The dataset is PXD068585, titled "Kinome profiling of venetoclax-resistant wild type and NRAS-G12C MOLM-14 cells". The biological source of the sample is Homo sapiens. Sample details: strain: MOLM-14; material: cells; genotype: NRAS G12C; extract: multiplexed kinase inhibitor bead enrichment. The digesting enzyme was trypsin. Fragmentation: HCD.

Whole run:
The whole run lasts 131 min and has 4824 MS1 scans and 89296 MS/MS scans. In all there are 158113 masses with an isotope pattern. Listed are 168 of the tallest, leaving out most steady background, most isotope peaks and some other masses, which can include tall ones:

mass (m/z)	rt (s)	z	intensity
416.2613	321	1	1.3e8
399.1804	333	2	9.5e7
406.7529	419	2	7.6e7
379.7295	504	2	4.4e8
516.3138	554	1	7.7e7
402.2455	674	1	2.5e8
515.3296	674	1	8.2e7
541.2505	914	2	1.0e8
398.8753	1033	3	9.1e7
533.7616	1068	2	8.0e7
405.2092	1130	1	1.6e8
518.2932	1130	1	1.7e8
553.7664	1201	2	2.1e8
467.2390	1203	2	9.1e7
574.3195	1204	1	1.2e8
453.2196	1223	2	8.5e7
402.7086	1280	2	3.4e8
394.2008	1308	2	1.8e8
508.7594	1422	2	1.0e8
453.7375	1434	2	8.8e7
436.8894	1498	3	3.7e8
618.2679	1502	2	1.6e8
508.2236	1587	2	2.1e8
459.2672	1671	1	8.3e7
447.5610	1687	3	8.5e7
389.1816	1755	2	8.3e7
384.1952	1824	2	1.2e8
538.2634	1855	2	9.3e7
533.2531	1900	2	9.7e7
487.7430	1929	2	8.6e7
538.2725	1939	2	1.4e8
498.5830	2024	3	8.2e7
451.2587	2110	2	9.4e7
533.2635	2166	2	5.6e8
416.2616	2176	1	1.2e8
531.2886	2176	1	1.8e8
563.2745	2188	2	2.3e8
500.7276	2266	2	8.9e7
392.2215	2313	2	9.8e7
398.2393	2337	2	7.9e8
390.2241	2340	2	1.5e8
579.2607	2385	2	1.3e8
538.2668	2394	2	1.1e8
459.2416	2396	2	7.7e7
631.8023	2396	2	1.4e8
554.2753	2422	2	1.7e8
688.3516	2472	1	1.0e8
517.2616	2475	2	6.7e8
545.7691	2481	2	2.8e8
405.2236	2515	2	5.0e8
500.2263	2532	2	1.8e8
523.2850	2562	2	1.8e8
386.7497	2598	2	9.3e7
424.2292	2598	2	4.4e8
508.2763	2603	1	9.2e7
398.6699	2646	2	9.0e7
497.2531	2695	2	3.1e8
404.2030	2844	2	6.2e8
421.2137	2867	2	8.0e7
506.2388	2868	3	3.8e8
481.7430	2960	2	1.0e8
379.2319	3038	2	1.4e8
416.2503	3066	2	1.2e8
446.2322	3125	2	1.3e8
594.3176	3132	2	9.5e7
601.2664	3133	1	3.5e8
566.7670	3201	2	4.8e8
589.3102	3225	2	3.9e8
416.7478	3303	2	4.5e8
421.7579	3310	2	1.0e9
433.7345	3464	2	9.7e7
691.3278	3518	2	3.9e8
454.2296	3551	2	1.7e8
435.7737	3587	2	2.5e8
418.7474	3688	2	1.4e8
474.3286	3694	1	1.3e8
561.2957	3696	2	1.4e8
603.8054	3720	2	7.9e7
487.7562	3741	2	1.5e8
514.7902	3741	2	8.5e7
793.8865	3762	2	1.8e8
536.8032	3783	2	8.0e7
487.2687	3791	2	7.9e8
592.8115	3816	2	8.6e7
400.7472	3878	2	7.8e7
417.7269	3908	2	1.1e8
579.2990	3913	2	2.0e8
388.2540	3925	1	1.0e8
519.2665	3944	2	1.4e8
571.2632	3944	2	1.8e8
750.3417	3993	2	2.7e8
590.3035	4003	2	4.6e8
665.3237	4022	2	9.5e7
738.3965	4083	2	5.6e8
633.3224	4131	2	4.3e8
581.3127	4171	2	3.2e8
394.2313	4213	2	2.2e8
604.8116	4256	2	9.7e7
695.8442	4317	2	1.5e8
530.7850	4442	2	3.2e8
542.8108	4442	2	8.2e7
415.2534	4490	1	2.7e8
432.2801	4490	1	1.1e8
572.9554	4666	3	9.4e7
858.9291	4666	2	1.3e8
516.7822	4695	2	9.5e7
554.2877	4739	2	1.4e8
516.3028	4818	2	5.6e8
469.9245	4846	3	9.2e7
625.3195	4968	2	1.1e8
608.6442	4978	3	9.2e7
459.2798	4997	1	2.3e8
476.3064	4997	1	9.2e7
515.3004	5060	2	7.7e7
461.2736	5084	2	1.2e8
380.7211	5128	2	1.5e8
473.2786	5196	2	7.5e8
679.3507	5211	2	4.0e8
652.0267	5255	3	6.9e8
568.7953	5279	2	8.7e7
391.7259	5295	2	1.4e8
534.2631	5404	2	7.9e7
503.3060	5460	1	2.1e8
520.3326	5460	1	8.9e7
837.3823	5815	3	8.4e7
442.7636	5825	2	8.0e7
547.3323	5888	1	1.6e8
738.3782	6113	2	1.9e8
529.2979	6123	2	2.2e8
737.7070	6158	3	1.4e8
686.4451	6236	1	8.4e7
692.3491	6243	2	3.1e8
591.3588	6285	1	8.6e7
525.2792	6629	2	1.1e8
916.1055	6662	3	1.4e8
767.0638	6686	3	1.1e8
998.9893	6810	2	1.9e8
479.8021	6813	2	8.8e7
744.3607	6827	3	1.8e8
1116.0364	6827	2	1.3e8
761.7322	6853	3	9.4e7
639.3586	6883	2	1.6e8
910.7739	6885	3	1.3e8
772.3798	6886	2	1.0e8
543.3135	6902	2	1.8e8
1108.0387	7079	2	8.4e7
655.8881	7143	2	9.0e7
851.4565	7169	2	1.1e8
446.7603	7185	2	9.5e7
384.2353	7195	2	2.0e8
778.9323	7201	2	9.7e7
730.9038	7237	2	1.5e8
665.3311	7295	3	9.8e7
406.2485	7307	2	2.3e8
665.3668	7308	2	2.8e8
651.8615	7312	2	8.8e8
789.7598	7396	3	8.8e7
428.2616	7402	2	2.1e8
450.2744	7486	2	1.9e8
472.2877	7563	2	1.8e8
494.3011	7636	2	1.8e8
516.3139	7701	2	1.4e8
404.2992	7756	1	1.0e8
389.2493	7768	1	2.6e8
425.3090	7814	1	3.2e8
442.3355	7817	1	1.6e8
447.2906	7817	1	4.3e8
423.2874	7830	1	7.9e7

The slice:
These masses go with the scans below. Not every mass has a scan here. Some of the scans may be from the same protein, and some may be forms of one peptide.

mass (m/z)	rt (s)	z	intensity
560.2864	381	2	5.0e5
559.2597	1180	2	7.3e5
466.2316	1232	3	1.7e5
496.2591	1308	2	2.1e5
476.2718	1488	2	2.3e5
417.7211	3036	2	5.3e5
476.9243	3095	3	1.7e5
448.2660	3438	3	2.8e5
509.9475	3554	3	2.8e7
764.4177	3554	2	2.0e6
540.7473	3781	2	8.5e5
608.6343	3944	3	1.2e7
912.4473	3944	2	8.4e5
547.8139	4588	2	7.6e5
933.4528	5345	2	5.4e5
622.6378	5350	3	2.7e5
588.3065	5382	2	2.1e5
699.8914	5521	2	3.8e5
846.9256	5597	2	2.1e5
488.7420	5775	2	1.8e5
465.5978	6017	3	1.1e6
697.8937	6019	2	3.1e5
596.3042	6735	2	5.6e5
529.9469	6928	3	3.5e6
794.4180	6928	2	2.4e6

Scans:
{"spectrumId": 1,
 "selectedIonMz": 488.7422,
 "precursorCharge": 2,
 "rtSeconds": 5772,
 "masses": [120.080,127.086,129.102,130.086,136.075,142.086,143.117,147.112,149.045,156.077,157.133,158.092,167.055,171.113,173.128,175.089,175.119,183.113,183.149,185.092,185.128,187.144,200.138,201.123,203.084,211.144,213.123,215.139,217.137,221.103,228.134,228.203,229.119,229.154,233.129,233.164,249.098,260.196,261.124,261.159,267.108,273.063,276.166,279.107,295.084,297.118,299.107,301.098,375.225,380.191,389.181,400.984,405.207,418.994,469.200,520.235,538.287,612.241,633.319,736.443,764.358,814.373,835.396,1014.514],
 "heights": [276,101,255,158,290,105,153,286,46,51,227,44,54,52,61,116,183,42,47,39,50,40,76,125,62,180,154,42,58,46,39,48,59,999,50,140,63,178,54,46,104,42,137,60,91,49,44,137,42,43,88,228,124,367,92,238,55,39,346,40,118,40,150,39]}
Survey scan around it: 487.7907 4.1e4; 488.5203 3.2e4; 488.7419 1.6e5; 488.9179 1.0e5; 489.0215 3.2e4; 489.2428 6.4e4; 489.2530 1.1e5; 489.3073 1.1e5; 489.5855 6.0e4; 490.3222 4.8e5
Putative peptide: (+42.01)-VAMIDETR
Confidence: fairly confident
From: MICOS complex subunit MIC60 (IMMT, Q16891)
Assigned peaks:
m/z 142.086: b1
m/z 158.092: y1-NH3
m/z 175.119: y1
m/z 185.128: a2
m/z 213.123: b2
m/z 276.166: y2
m/z 405.207: y3
m/z 520.235: y4
m/z 633.319: y5
m/z 764.358: y6
m/z 835.396: y7

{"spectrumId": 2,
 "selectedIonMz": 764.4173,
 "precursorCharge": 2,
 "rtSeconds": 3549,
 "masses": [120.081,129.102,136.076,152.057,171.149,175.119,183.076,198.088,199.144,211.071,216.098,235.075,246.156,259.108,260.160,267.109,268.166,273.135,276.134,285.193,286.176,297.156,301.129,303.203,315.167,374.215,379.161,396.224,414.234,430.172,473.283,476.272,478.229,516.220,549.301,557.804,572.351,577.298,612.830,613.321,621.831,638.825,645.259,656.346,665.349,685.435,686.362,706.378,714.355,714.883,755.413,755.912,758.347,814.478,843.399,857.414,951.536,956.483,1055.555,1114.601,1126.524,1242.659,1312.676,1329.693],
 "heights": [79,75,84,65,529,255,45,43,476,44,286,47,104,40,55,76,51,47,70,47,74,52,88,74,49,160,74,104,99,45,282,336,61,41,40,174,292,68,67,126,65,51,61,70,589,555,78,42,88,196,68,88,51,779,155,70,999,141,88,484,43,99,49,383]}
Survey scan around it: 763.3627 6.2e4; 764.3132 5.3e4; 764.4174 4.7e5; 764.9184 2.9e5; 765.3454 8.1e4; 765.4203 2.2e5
Putative peptide: VVSQYHELVVQAR
Confidence: confident
From: MICOS complex subunit MIC60 (IMMT, Q16891)
Assigned peaks:
m/z 136.076: imm. Y
m/z 171.149: a2
m/z 175.119: y1
m/z 198.088: internal SQ-H2O
m/z 199.144: b2
m/z 216.098: internal SQ
m/z 246.156: y2
m/z 267.109: internal HE
m/z 268.166: b3-H2O
m/z 273.135: internal YH-CO
m/z 286.176: b3
m/z 297.156: internal VSQ-H2O
m/z 301.129: internal YH
m/z 315.167: internal VSQ
m/z 374.215: y3
m/z 379.161: internal SQY
m/z 396.224: b4-H2O
m/z 414.234: b4
m/z 430.172: internal YHE
m/z 473.283: y4
m/z 476.272: y8 2+
m/z 478.229: internal VSQY
m/z 516.220: internal SQYH
m/z 549.301: a5
m/z 557.804: y9 2+
m/z 572.351: y5
m/z 577.298: b5
m/z 612.830: y10-H2O 2+
m/z 613.321: y10-NH3 2+
m/z 621.831: y10 2+
m/z 656.346: y11-H2O 2+
m/z 665.349: y11 2+
m/z 685.435: y6
m/z 686.362: a6
m/z 714.355: b6
m/z 714.883: y12 2+
m/z 755.413: precursor-H2O 2+
m/z 755.912: precursor-H2O 2+ isotope
m/z 814.478: y7
m/z 843.399: b7
m/z 951.536: y8
m/z 956.483: b8
m/z 1055.555: b9
m/z 1114.601: y9
m/z 1242.659: y10
m/z 1329.693: y11

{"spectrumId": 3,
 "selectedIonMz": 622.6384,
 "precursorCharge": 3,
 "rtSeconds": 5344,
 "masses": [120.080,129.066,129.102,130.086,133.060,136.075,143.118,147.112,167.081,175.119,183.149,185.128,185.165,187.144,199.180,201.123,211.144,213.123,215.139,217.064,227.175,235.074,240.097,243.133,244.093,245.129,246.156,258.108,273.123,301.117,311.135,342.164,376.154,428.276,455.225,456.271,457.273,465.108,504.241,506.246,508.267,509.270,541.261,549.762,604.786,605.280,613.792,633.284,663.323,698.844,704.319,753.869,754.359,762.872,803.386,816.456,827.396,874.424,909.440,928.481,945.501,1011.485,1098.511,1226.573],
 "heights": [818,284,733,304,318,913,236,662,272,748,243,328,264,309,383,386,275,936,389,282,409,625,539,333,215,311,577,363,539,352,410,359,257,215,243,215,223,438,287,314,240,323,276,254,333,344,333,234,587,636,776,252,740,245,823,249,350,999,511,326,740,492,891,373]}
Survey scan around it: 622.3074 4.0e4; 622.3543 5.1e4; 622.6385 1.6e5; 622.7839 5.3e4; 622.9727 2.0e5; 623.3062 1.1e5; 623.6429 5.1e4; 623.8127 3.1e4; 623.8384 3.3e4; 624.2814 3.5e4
Putative peptide: (+42.01)-GIEQAVQSHAVAEEEAR
Confidence: leaning
From: MICOS complex subunit MIC60 (IMMT, Q16891), if the peptide is right
Assigned peaks:
m/z 175.119: y1
m/z 185.128: a2
m/z 213.123: b2
m/z 215.139: internal IE-CO
m/z 240.097: internal EQ-H2O
m/z 243.133: internal IE
m/z 246.156: y2
m/z 258.108: internal EQ
m/z 342.164: b3
m/z 504.241: y4
m/z 506.246: y9 2+
m/z 541.261: b5
m/z 549.762: y10 2+
m/z 604.786: y11-H2O 2+
m/z 605.280: y11-NH3 2+
m/z 613.792: y11 2+
m/z 633.284: y5
m/z 663.323: y12 2+
m/z 698.844: y13 2+
m/z 704.319: y6
m/z 753.869: y14-H2O 2+
m/z 754.359: y14-NH3 2+
m/z 762.872: y14 2+
m/z 803.386: y7
m/z 827.396: y15 2+
m/z 874.424: y8
m/z 1011.485: y9
m/z 1098.511: y10
m/z 1226.573: y11

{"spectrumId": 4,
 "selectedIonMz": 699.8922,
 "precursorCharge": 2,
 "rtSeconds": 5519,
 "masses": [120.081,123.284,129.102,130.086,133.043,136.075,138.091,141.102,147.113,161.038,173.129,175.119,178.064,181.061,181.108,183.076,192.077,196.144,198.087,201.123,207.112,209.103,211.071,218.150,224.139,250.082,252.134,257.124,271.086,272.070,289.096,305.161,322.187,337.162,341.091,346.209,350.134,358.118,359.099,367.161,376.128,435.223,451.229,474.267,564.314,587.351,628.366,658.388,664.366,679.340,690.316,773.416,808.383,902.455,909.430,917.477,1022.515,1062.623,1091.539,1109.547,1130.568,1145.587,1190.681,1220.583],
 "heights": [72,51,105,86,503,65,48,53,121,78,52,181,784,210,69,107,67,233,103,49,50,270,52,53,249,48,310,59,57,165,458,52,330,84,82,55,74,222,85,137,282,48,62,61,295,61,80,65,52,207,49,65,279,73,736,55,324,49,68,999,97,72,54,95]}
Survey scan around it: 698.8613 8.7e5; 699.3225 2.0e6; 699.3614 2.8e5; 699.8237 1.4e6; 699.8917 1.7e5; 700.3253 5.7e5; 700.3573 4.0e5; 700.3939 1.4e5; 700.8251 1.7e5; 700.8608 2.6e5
Putative peptide: AHQLW(+3.99)LSVEALK
Confidence: doubtful
From: MICOS complex subunit MIC60 (IMMT, Q16891), if the peptide is right
Assigned peaks:
m/z 129.102: y1-H2O
m/z 130.086: y1-NH3
m/z 147.113: y1
m/z 181.108: a2
m/z 209.103: b2
m/z 337.162: b3
m/z 628.366: y6-H2O
m/z 664.366: y11 2+
m/z 1062.623: y9
m/z 1190.681: y10

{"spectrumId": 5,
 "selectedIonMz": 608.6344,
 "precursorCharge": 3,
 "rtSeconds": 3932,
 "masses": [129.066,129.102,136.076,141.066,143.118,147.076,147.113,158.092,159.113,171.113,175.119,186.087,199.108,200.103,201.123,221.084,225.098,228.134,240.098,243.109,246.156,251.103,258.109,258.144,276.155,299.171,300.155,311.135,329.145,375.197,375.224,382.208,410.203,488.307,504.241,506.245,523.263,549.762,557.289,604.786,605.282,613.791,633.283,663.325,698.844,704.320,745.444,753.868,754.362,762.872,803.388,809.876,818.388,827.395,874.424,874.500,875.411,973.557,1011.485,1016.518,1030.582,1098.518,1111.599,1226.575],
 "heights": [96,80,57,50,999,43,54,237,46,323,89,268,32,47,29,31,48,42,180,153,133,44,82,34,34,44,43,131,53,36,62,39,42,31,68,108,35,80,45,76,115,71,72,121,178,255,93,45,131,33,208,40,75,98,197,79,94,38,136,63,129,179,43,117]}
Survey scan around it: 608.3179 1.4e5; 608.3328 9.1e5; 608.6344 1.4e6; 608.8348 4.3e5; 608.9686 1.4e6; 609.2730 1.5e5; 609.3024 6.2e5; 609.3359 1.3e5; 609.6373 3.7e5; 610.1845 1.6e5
Putative peptide: GIEQAVQSHAVAEEEAR
Confidence: confident
From: MICOS complex subunit MIC60 (IMMT, Q16891)
Assigned peaks:
m/z 143.118: a2
m/z 158.092: y1-NH3
m/z 171.113: b2
m/z 175.119: y1
m/z 200.103: internal QA
m/z 225.098: internal SH
m/z 228.134: internal VQ
m/z 240.098: internal EQ-H2O
m/z 246.156: y2
m/z 258.109: internal EQ
m/z 299.171: internal QAV
m/z 300.155: b3
m/z 311.135: internal EQA-H2O
m/z 329.145: internal EQA
m/z 375.197: y3
m/z 410.203: b4-H2O
m/z 504.241: y4
m/z 506.245: y9 2+
m/z 549.762: y10 2+
m/z 604.786: y11-H2O 2+
m/z 605.282: y11-NH3 2+
m/z 613.791: y11 2+
m/z 633.283: y5
m/z 663.325: y12 2+
m/z 698.844: y13 2+
m/z 704.320: y6
m/z 753.868: y14-H2O 2+
m/z 754.362: y14-NH3 2+
m/z 762.872: y14 2+
m/z 803.388: y7
m/z 818.388: y15-H2O 2+
m/z 827.395: y15 2+
m/z 874.424: y8
m/z 1011.485: y9
m/z 1098.518: y10
m/z 1226.575: y11
Further peaks fit a co-eluting peptide: NAGVEGSLIVEK, charge 2, m/z 608.33; its peaks: y1 147.113, b2 186.087, b3 243.109, y2 276.155, y3 375.224, y4 488.307, y7 745.444, y9 973.557, y10 1030.582

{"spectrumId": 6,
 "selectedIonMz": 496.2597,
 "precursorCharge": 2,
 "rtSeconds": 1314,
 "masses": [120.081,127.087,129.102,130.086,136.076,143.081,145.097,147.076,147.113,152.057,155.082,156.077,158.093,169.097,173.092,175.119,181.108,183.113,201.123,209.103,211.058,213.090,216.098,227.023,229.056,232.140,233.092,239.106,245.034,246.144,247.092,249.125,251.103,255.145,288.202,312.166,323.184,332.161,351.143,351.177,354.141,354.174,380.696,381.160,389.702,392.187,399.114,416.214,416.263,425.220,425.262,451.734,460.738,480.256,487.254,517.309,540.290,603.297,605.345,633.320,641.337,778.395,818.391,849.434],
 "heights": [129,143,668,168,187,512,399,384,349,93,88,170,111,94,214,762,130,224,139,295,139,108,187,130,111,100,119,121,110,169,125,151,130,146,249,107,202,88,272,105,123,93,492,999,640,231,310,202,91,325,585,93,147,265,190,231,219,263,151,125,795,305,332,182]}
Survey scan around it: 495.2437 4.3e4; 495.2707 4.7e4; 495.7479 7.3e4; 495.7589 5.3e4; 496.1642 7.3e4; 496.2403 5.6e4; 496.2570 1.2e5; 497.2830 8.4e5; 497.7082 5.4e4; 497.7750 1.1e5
Putative peptide: AAAHTDHLR
Confidence: fairly confident
From: MICOS complex subunit MIC60 (IMMT, Q16891)
Assigned peaks:
m/z 143.081: b2
m/z 158.093: y1-NH3
m/z 175.119: y1
m/z 288.202: y2
m/z 312.166: y5-H2O 2+
m/z 323.184: a4
m/z 351.177: b4
m/z 354.141: internal HTD
m/z 380.696: y6-H2O 2+
m/z 389.702: y6 2+
m/z 416.214: y7-H2O 2+
m/z 425.220: y7 2+
m/z 425.262: y3
m/z 451.734: y8-H2O 2+
m/z 460.738: y8 2+
m/z 487.254: precursor-H2O 2+
m/z 540.290: y4
m/z 641.337: y5
m/z 778.395: y6
m/z 849.434: y7

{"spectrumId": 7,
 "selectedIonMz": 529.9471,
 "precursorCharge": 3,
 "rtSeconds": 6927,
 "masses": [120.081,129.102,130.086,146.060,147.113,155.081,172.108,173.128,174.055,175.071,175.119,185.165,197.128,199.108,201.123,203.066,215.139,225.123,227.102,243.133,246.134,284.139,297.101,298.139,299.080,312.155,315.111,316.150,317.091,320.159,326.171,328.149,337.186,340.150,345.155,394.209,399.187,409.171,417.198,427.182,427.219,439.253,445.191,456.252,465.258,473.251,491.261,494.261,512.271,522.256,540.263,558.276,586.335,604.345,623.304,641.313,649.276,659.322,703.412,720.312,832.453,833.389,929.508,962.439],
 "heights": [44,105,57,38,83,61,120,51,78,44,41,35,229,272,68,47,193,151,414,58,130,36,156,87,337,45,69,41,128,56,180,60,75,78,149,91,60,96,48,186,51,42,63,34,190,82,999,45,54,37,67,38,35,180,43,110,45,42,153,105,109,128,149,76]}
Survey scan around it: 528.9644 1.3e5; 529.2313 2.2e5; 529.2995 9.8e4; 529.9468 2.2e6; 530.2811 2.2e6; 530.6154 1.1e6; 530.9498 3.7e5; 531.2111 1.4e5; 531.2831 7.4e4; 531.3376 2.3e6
Putative peptide: ELDSITPEVLPGW(+3.99)K
Confidence: fairly confident
From: MICOS complex subunit MIC60 (IMMT, Q16891)
Assigned peaks:
m/z 129.102: y1-H2O
m/z 130.086: y1-NH3
m/z 147.113: y1
m/z 155.081: internal PG
m/z 173.128: internal SI-CO
m/z 175.071: internal DS-CO
m/z 199.108: internal TP
m/z 201.123: internal SI
m/z 203.066: internal DS
m/z 215.139: a2
m/z 225.123: b2-H2O
m/z 227.102: internal PE
m/z 243.133: b2
m/z 246.134: y4 2+
m/z 298.139: internal LDS-H2O
m/z 316.150: internal LDS
m/z 320.159: y2-NH3
m/z 326.171: internal PEV
m/z 328.149: internal TPE
m/z 337.186: y2
m/z 340.150: b3-H2O
m/z 345.155: internal PGW(+3.99)
m/z 394.209: y3
m/z 417.198: a4
m/z 427.182: b4-H2O
m/z 427.219: internal TPEV
m/z 439.253: internal PEVL
m/z 445.191: b4
m/z 456.252: y8-H2O 2+
m/z 465.258: y8 2+
m/z 473.251: y4-H2O
m/z 491.261: y4
m/z 540.263: b5-H2O
m/z 558.276: b5
m/z 604.345: y5
m/z 641.313: b6-H2O
m/z 659.322: b6
m/z 703.412: y6
m/z 832.453: y7
m/z 929.508: y8

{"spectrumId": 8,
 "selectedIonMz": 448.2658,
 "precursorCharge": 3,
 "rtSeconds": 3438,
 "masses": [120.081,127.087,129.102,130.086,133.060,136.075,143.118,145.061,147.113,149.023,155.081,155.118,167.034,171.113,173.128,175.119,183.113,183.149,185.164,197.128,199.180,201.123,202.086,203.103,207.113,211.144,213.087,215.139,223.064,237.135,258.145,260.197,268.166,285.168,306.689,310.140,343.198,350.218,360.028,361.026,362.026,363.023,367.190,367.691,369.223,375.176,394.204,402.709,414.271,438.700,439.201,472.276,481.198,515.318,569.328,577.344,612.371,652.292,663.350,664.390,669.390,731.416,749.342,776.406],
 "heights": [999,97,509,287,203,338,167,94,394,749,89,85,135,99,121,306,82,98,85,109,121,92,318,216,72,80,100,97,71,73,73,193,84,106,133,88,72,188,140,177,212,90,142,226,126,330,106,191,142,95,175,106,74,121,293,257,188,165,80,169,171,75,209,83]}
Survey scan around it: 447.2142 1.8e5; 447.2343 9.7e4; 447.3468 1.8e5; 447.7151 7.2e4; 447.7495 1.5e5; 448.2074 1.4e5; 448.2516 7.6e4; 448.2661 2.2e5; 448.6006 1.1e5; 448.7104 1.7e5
Putative peptide: LVHVAGPGPTGPIK
Confidence: confident
From: Serine/threonine-protein kinase 11-interacting protein (STK11IP, Q8N1F8)
Assigned peaks:
m/z 129.102: y1-H2O
m/z 130.086: y1-NH3
m/z 147.113: y1
m/z 185.164: a2
m/z 260.197: y2
m/z 306.689: y6 2+
m/z 350.218: b3
m/z 414.271: y4
m/z 515.318: y5
m/z 577.344: b6
m/z 612.371: y6
m/z 669.390: y7
m/z 731.416: b8

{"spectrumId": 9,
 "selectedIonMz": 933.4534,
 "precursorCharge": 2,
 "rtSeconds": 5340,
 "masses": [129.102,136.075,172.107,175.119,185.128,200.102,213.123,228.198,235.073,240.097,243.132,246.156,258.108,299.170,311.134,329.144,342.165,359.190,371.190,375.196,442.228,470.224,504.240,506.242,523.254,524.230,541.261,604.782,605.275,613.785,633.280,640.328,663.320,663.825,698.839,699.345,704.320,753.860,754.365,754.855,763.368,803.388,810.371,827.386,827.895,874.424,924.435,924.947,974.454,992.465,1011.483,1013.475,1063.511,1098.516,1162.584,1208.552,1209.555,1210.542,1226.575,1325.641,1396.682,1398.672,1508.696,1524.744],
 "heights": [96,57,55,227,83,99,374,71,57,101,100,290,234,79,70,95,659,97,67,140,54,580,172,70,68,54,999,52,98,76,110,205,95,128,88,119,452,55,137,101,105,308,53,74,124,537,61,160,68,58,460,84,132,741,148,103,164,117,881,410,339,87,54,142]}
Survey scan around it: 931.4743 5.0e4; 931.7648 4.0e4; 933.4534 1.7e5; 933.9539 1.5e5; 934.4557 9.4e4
Relative to scan 5, the neutral mass is about 42.01 Da heavier. The peaks in common include that scan's y9, y9 2+, y10, y11, y11 2+, y12 2+, y13 2+ and y15 2+. Shifted by that mass: scan 5's b2 to 213.123, b3 to 342.165.
Putative peptide: (+42.01)-GIEQAVQSHAVAEEEAR
Confidence: fairly confident
From: MICOS complex subunit MIC60 (IMMT, Q16891)
Assigned peaks:
m/z 172.107: internal QA-CO
m/z 175.119: y1
m/z 185.128: a2
m/z 200.102: internal QA
m/z 213.123: b2
m/z 240.097: internal EQ-H2O
m/z 243.132: internal IE
m/z 246.156: y2
m/z 258.108: internal EQ
m/z 299.170: internal QAV
m/z 311.134: internal EQA-H2O
m/z 329.144: internal EQA
m/z 342.165: b3
m/z 371.190: internal IEQ
m/z 375.196: y3
m/z 442.228: a4
m/z 470.224: b4
m/z 504.240: y4
m/z 506.242: y9 2+
m/z 523.254: b5-H2O
m/z 524.230: b5-NH3
m/z 541.261: b5
m/z 604.782: y11-H2O 2+
m/z 605.275: y11-NH3 2+
m/z 613.785: y11 2+
m/z 633.280: y5
m/z 640.328: b6
m/z 663.320: y12 2+
m/z 663.825: y12 2+ isotope
m/z 698.839: y13 2+
m/z 699.345: y13 2+ isotope
m/z 704.320: y6
m/z 753.860: y14-H2O 2+
m/z 754.365: y14-NH3 2+
m/z 803.388: y7
m/z 827.386: y15 2+
m/z 827.895: y15 2+ isotope
m/z 874.424: y8
m/z 924.947: precursor-NH3 2+
m/z 1011.483: y9
m/z 1063.511: b10
m/z 1098.516: y10
m/z 1162.584: b11
m/z 1208.552: y11-H2O
m/z 1209.555: y11-NH3
m/z 1226.575: y11
m/z 1325.641: y12
m/z 1396.682: y13
m/z 1524.744: y14

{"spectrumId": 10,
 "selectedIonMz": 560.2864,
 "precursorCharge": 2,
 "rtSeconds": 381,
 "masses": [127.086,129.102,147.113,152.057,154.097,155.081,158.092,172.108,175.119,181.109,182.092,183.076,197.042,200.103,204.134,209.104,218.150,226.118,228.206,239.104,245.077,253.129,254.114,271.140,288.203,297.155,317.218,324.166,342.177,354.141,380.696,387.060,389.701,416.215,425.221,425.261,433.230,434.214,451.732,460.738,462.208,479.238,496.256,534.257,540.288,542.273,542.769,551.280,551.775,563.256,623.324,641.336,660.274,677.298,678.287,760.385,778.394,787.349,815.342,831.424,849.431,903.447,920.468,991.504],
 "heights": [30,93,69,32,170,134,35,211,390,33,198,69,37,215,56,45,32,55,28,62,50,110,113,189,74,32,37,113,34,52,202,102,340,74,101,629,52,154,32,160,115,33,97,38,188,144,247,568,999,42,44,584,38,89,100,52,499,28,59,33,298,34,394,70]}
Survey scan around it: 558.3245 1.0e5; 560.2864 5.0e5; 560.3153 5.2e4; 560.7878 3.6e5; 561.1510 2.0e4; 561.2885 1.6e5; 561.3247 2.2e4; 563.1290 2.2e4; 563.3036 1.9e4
Against scan 6, this peptide measures about 128.05 Da heavier. Recurring here: that scan's y3, y4, y5, y6, y6 2+, y7, y7 2+ and y8 2+. Moved by the same mass: that scan's b2 to 271.140 (b3 here), b4 to 479.238 (b5 here).
Putative peptide: QAAAHTDHLR
Confidence: confident
From: MICOS complex subunit MIC60 (IMMT, Q16891)
Assigned peaks:
m/z 158.092: y1-NH3
m/z 172.108: a2
m/z 175.119: y1
m/z 181.109: internal AH-CO
m/z 182.092: b2-H2O
m/z 183.076: b2-NH3
m/z 200.103: b2
m/z 209.104: internal AH
m/z 253.129: b3-H2O
m/z 254.114: b3-NH3
m/z 271.140: b3
m/z 288.203: y2
m/z 324.166: b4-H2O
m/z 342.177: b4
m/z 354.141: internal HTD
m/z 380.696: y6-H2O 2+
m/z 389.701: y6 2+
m/z 416.215: y7-H2O 2+
m/z 425.221: y7 2+
m/z 425.261: y3
m/z 451.732: y8-H2O 2+
m/z 460.738: y8 2+
m/z 462.208: b5-NH3
m/z 479.238: b5
m/z 496.256: y9 2+
m/z 540.288: y4
m/z 551.280: precursor-H2O 2+
m/z 551.775: precursor-NH3 2+
m/z 563.256: b6-NH3
m/z 623.324: y5-H2O
m/z 641.336: y5
m/z 677.298: b7-H2O
m/z 678.287: b7-NH3
m/z 760.385: y6-H2O
m/z 778.394: y6
m/z 815.342: b8-NH3
m/z 831.424: y7-H2O
m/z 849.431: y7
m/z 903.447: y8-NH3
m/z 920.468: y8
m/z 991.504: y9

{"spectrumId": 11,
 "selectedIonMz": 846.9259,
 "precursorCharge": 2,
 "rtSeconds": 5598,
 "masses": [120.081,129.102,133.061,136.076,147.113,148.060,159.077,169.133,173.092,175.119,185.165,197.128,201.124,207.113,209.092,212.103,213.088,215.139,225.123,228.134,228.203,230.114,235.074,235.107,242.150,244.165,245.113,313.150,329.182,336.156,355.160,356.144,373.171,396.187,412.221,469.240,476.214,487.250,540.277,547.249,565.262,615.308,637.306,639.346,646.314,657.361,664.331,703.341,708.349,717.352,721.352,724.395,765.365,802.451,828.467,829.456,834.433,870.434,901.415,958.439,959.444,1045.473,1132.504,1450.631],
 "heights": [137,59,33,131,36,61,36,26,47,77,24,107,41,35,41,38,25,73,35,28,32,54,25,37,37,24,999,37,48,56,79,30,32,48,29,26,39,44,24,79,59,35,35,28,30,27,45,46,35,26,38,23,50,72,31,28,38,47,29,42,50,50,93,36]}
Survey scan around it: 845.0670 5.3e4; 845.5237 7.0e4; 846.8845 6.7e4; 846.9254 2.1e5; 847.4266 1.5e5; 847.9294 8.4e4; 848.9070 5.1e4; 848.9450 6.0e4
Putative peptide: TAYASAVGIGTTQVQPE
Confidence: confident
From: MICOS complex subunit MIC60 (IMMT, Q16891)
Assigned peaks:
m/z 136.076: imm. Y
m/z 148.060: y1
m/z 159.077: internal AS
m/z 173.092: b2
m/z 207.113: internal AY-CO
m/z 212.103: internal TQ-H2O
m/z 228.134: internal QV
m/z 230.114: internal TQ
m/z 235.107: internal AY
m/z 245.113: y2
m/z 329.182: internal TQV
m/z 336.156: b3
m/z 355.160: y3-H2O
m/z 356.144: y3-NH3
m/z 373.171: y3
m/z 476.214: b5-H2O
m/z 547.249: b6-H2O
m/z 565.262: b6
m/z 646.314: b7-H2O
m/z 664.331: b7
m/z 703.341: b8-H2O
m/z 721.352: b8
m/z 834.433: b9

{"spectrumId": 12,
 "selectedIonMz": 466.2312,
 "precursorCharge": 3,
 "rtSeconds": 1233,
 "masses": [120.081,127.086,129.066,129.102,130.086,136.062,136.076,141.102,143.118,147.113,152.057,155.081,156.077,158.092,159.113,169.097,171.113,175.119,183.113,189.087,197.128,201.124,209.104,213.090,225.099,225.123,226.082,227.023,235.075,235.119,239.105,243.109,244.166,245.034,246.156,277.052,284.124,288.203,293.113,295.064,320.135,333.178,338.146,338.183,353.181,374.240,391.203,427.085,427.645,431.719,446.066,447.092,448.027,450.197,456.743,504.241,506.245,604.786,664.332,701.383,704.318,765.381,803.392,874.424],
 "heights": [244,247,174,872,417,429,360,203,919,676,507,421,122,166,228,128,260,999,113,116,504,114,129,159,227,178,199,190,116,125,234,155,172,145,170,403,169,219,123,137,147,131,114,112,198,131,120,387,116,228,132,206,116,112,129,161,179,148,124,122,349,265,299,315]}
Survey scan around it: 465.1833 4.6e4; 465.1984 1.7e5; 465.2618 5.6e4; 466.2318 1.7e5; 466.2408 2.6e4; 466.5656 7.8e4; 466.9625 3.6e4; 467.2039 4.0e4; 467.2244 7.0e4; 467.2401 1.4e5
Compared with scan 5, this peptide measures about 427.21 Da lighter. The peaks in common include that scan's y1, y2, y4, y6, y7, y8 and y9 2+.
Putative peptide: AVQSHAVAEEEAR
Confidence: confident
From: MICOS complex subunit MIC60 (IMMT, Q16891)
Assigned peaks:
m/z 143.118: a2
m/z 158.092: y1-NH3
m/z 171.113: b2
m/z 175.119: y1
m/z 246.156: y2
m/z 338.183: b7-H2O 2+
m/z 504.241: y4
m/z 506.245: y9 2+
m/z 604.786: y11-H2O 2+
m/z 704.318: y6
m/z 803.392: y7
m/z 874.424: y8

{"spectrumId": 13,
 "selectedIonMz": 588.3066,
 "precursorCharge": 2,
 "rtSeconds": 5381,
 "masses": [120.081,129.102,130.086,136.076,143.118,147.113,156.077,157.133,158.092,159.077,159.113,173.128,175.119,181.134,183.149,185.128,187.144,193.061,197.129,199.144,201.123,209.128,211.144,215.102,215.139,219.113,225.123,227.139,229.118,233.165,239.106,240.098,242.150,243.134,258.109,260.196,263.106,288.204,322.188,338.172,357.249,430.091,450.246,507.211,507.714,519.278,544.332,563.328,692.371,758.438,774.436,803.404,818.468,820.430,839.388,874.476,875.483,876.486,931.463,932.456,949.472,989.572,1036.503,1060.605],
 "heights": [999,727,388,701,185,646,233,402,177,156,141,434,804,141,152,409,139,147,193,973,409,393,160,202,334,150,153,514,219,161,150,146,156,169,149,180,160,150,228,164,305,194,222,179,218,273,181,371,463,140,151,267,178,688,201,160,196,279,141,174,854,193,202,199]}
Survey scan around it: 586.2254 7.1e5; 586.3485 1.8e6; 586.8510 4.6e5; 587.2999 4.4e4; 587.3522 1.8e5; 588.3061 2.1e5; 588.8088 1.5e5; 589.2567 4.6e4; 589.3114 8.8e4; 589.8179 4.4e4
Putative peptide: (+26.02)-LSEQELQFR
Confidence: fairly confident
From: MICOS complex subunit MIC60 (IMMT, Q16891)
Assigned peaks:
m/z 120.081: imm. F
m/z 158.092: y1-NH3
m/z 175.119: y1
m/z 199.144: a2
m/z 209.128: b2-H2O
m/z 215.139: internal EL-CO
m/z 225.123: internal EL-H2O
m/z 227.139: b2
m/z 240.098: internal EQ-H2O
m/z 242.150: internal LQ
m/z 243.134: internal EL
m/z 258.109: internal EQ
m/z 322.188: y2
m/z 338.172: b3-H2O
m/z 450.246: y3
m/z 563.328: y4
m/z 692.371: y5
m/z 803.404: y6-NH3
m/z 820.430: y6
m/z 931.463: y7-H2O
m/z 949.472: y7
m/z 1036.503: y8

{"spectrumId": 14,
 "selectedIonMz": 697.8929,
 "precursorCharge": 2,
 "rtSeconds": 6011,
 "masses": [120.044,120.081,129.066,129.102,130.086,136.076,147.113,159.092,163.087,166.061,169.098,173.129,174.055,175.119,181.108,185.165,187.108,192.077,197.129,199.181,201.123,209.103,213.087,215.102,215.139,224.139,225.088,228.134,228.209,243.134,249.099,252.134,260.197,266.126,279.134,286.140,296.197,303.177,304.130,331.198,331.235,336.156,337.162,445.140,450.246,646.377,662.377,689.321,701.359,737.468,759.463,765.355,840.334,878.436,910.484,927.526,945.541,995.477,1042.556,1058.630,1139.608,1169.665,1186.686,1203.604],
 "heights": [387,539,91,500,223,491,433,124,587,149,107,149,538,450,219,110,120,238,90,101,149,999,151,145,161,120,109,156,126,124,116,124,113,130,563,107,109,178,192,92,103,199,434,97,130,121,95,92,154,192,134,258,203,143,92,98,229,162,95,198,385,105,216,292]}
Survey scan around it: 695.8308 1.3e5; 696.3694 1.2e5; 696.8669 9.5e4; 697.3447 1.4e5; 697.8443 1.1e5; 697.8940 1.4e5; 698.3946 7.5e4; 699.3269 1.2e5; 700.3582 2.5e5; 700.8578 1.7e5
Putative peptide: AHQLWLSVEALK
Confidence: confident
From: MICOS complex subunit MIC60 (IMMT, Q16891)
Assigned peaks:
m/z 129.102: y1-H2O
m/z 130.086: y1-NH3
m/z 147.113: y1
m/z 159.092: imm. W
m/z 181.108: a2
m/z 209.103: b2
m/z 260.197: y2
m/z 331.235: y3
m/z 337.162: b3
m/z 450.246: b4
m/z 646.377: y6
m/z 662.377: y11 2+
m/z 759.463: y7
m/z 927.526: y8-H2O
m/z 945.541: y8
m/z 1058.630: y9
m/z 1169.665: y10-NH3
m/z 1186.686: y10

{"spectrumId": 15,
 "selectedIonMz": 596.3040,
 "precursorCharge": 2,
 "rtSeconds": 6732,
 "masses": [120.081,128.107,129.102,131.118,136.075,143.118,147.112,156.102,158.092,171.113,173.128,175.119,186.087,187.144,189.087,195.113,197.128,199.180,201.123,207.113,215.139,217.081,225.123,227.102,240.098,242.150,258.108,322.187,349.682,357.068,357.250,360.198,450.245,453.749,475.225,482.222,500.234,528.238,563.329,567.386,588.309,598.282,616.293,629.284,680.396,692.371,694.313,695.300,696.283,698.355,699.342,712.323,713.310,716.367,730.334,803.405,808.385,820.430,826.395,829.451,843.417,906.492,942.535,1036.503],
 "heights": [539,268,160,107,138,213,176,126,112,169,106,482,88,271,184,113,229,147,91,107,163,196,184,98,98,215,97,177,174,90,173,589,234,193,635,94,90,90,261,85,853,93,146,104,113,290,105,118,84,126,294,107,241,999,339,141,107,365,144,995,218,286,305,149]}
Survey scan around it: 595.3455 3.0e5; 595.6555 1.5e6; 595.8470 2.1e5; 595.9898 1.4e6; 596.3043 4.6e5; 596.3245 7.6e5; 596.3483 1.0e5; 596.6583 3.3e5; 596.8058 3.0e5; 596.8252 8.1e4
Against scan 13, this peptide measures about 15.99 Da heavier. Shared peaks include that scan's y1, y2, y3, y4, y5, y6 and y8.
Putative peptide: (+42.01)-LSEQELQFR
Confidence: fairly confident
From: MICOS complex subunit MIC60 (IMMT, Q16891)
Assigned peaks:
m/z 120.081: imm. F
m/z 128.107: a1
m/z 156.102: b1
m/z 158.092: y1-NH3
m/z 175.119: y1
m/z 215.139: a2
m/z 225.123: b2-H2O
m/z 322.187: y2
m/z 450.245: y3
m/z 482.222: b4-H2O
m/z 500.234: b4
m/z 563.329: y4
m/z 692.371: y5
m/z 803.405: y6-NH3
m/z 820.430: y6
m/z 1036.503: y8

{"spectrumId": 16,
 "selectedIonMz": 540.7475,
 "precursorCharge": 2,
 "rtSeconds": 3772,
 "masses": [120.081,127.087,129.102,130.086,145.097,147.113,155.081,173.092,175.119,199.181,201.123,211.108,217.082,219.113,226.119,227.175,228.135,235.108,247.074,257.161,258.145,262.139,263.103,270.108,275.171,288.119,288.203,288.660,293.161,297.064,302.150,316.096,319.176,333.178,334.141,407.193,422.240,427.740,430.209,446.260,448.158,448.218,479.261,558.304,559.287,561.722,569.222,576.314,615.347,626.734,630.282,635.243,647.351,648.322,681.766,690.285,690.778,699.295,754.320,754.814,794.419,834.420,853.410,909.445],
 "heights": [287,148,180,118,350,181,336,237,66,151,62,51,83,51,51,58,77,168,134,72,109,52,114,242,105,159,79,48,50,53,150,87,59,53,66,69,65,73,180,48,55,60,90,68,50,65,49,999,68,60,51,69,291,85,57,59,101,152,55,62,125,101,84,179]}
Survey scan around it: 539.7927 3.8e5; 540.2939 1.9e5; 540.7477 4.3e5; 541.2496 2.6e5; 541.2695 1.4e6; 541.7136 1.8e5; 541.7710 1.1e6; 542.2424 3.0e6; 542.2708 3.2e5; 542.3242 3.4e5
Putative peptide: (+42.01)-GM(+15.99)SVSDLADK
Confidence: tentative
From: MICOS complex subunit MIC60 (IMMT, Q16891), if the peptide is right
Assigned peaks:
m/z 129.102: y1-H2O
m/z 130.086: y1-NH3
m/z 147.113: y1
m/z 247.074: b2
m/z 262.139: y2
m/z 270.108: b3-CH4SO
m/z 316.096: b3-H2O
m/z 333.178: y3
m/z 446.260: y4
m/z 635.243: b6
m/z 648.322: y6
m/z 834.420: y8

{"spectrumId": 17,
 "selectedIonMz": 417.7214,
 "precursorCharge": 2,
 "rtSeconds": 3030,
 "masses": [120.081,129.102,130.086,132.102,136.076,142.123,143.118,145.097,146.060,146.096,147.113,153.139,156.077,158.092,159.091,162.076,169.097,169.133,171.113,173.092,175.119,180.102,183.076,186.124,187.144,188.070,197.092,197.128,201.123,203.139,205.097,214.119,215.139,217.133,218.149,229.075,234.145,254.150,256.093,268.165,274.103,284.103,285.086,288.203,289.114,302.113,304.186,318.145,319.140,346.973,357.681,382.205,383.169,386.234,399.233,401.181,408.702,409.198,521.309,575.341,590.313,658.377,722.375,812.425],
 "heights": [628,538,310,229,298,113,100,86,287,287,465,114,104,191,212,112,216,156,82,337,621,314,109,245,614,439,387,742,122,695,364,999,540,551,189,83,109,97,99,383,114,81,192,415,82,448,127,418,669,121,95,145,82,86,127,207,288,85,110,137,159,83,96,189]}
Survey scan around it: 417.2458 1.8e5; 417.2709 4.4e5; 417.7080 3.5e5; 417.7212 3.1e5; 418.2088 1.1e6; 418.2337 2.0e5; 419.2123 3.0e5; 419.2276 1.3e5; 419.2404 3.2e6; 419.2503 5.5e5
Putative peptide: (+26.02)-AFDSAVAK
Confidence: doubtful
From: MICOS complex subunit MIC60 (IMMT, Q16891), if the peptide is right
Assigned peaks:
m/z 120.081: imm. F
m/z 129.102: y1-H2O
m/z 130.086: y1-NH3
m/z 147.113: y1
m/z 201.123: y2-NH3
m/z 217.133: a2
m/z 218.149: y2
m/z 590.313: y6

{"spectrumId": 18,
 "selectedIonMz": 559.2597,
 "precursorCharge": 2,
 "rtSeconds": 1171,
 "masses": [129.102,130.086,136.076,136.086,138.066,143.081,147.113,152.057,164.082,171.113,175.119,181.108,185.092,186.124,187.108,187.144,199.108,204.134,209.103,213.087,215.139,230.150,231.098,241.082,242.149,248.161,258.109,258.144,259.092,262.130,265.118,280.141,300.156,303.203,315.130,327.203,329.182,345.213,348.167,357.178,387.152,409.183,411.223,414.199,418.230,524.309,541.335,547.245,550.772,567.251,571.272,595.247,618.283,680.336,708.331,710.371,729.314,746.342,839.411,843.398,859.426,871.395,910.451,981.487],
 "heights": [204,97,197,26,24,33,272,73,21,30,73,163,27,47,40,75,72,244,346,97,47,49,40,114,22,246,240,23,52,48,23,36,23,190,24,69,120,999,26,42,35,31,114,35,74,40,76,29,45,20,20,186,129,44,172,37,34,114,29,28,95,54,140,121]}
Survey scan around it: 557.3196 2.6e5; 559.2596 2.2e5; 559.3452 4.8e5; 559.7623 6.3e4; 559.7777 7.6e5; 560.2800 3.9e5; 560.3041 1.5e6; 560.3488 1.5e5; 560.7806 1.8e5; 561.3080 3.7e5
Putative peptide: (+42.01)-SEIQAEQDR
Confidence: tentative
From: MICOS complex subunit MIC60 (IMMT, Q16891), if the peptide is right
Assigned peaks:
m/z 175.119: y1
m/z 231.098: a2
m/z 241.082: b2-H2O
m/z 259.092: b2
m/z 265.118: y4-H2O 2+
m/z 547.245: y4
m/z 571.272: b5
m/z 618.283: y5
m/z 729.314: y6-NH3
m/z 746.342: y6
m/z 859.426: y7

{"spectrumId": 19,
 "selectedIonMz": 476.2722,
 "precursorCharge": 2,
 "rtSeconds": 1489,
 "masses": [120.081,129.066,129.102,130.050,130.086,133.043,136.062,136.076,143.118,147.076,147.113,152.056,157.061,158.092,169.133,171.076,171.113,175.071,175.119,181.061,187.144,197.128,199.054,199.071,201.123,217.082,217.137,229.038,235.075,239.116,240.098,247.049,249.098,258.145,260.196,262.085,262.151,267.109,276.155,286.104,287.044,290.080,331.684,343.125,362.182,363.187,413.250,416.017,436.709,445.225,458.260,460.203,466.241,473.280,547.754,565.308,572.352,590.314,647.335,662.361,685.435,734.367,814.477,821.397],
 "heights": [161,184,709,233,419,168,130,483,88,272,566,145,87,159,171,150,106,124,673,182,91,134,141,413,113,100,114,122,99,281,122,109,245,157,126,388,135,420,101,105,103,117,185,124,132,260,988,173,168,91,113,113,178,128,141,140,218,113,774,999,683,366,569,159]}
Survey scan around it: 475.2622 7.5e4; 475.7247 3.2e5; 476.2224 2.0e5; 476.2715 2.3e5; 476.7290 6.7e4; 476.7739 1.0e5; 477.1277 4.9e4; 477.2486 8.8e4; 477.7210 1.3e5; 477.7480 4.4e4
Against scan 2, the neutral mass is about 576.29 Da lighter. The peaks in common include scan 2's y1, y4, y5, y6 and y7. Shifted by that mass: that scan's b7 to 267.109 (b2 here).
Putative peptide: HELVVQAR
Confidence: confident
From: MICOS complex subunit MIC60 (IMMT, Q16891) (or a close relative)
Assigned peaks:
m/z 158.092: y1-NH3
m/z 175.119: y1
m/z 239.116: a2
m/z 249.098: b2-H2O
m/z 267.109: b2
m/z 362.182: b3-H2O
m/z 473.280: y4
m/z 572.352: y5
m/z 685.435: y6
m/z 814.477: y7

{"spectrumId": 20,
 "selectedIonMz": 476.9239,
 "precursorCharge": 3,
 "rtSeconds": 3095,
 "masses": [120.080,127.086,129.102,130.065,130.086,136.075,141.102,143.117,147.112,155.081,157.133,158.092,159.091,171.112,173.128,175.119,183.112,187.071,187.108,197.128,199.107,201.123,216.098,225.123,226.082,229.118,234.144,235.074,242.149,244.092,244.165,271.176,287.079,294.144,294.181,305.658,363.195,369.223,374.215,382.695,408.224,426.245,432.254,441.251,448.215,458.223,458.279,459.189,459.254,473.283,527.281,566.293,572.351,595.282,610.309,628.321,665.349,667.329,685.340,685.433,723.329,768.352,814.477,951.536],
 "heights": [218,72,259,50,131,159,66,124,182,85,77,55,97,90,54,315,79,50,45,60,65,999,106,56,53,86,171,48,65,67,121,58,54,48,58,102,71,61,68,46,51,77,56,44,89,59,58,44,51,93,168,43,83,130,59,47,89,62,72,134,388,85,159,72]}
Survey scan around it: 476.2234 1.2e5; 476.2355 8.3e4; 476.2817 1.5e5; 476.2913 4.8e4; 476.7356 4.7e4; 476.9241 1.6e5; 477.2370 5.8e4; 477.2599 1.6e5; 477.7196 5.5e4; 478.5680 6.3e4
Compared with scan 2, the neutral mass is about 99.07 Da lighter. Shared peaks include that scan's y1, y3, y4, y5, y6, y7, y8 and y11 2+. Moved by the same mass: that scan's b3 to 187.108 (b2 here).
Putative peptide: VSQYHELVVQAR
Confidence: confident
From: MICOS complex subunit MIC60 (IMMT, Q16891)
Assigned peaks:
m/z 136.075: imm. Y
m/z 158.092: y1-NH3
m/z 175.119: y1
m/z 187.108: b2
m/z 374.215: y3
m/z 473.283: y4
m/z 572.351: y5
m/z 665.349: y11 2+
m/z 685.433: y6
m/z 814.477: y7
m/z 951.536: y8

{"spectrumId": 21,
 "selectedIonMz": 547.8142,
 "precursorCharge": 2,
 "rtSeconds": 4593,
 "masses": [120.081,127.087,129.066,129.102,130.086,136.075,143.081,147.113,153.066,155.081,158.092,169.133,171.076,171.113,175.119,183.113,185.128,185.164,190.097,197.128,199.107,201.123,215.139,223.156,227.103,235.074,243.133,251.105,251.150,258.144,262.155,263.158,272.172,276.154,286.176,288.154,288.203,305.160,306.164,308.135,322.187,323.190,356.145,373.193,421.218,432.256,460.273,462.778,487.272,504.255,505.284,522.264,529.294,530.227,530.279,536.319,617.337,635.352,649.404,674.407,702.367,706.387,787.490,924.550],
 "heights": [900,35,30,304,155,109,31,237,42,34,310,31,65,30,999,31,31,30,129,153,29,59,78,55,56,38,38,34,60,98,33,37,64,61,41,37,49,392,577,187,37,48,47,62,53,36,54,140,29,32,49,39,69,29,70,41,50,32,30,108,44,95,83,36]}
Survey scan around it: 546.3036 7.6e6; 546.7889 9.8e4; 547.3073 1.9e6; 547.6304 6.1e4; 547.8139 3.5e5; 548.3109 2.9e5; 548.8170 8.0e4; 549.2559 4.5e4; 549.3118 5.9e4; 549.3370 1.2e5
Putative peptide: (+42.01)-QHITLALEK
Confidence: fairly confident
From: MICOS complex subunit MIC60 (IMMT, Q16891)
Assigned peaks:
m/z 129.102: y1-H2O
m/z 130.086: y1-NH3
m/z 143.081: a1
m/z 147.113: y1
m/z 171.076: b1
m/z 258.144: y2-H2O
m/z 276.154: y2
m/z 286.176: internal TLA
m/z 308.135: b2
m/z 421.218: b3
m/z 460.273: y4
m/z 462.778: y8 2+
m/z 504.255: b4-H2O
m/z 522.264: b4
m/z 617.337: b5-H2O
m/z 635.352: b5
m/z 674.407: y6
m/z 706.387: b6
m/z 787.490: y7
m/z 924.550: y8

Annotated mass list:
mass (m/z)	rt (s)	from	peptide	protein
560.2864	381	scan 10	QAAAHTDHLR	IMMT
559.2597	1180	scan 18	(+42.01)-SEIQAEQDR (only a guess)	IMMT, if the peptide is right
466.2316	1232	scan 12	AVQSHAVAEEEAR	IMMT
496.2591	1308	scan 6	AAAHTDHLR	IMMT
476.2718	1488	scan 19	HELVVQAR	IMMT (or a close relative)
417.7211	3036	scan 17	(+26.02)-AFDSAVAK (only a guess)	IMMT, if the peptide is right
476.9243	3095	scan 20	VSQYHELVVQAR	IMMT
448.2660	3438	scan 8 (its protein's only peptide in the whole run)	LVHVAGPGPTGPIK	STK11IP (rests on one peptide)
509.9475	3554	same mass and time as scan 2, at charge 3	VVSQYHELVVQAR	IMMT
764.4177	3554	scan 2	VVSQYHELVVQAR	IMMT
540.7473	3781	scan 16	(+42.01)-GM(+15.99)SVSDLADK (only a guess)	IMMT, if the peptide is right
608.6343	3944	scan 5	GIEQAVQSHAVAEEEAR	IMMT
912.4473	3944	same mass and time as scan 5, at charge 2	GIEQAVQSHAVAEEEAR	IMMT
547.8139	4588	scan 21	(+42.01)-QHITLALEK	IMMT
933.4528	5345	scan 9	(+42.01)-GIEQAVQSHAVAEEEAR	IMMT
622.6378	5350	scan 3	(+42.01)-GIEQAVQSHAVAEEEAR (uncertain)	IMMT, if the peptide is right
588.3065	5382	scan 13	(+26.02)-LSEQELQFR	IMMT
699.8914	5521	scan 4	AHQLW(+3.99)LSVEALK (only a guess)	IMMT, if the peptide is right
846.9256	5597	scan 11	TAYASAVGIGTTQVQPE	IMMT
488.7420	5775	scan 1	(+42.01)-VAMIDETR	IMMT
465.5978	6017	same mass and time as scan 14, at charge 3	AHQLWLSVEALK	IMMT
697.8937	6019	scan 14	AHQLWLSVEALK	IMMT
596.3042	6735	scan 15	(+42.01)-LSEQELQFR	IMMT
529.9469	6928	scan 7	ELDSITPEVLPGW(+3.99)K	IMMT
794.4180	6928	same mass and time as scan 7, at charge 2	ELDSITPEVLPGW(+3.99)K	IMMT

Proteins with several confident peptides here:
- Scans 1, 2, 5, 6, 7, 9, 10, 11, 12, 13, 14, 15, 19, 20 and 21: 13 peptides of MICOS complex subunit MIC60 (IMMT, Q16891). These scans cover residues 354-366, 372-385, 428-436, 486-495, 517-525, 548-564, 566-577, 645-652 and 742-758 of its 758 residues. 1 of the peptides could also come from a close relative. Scans 3, 4, 16, 17 and 18 may belong here too.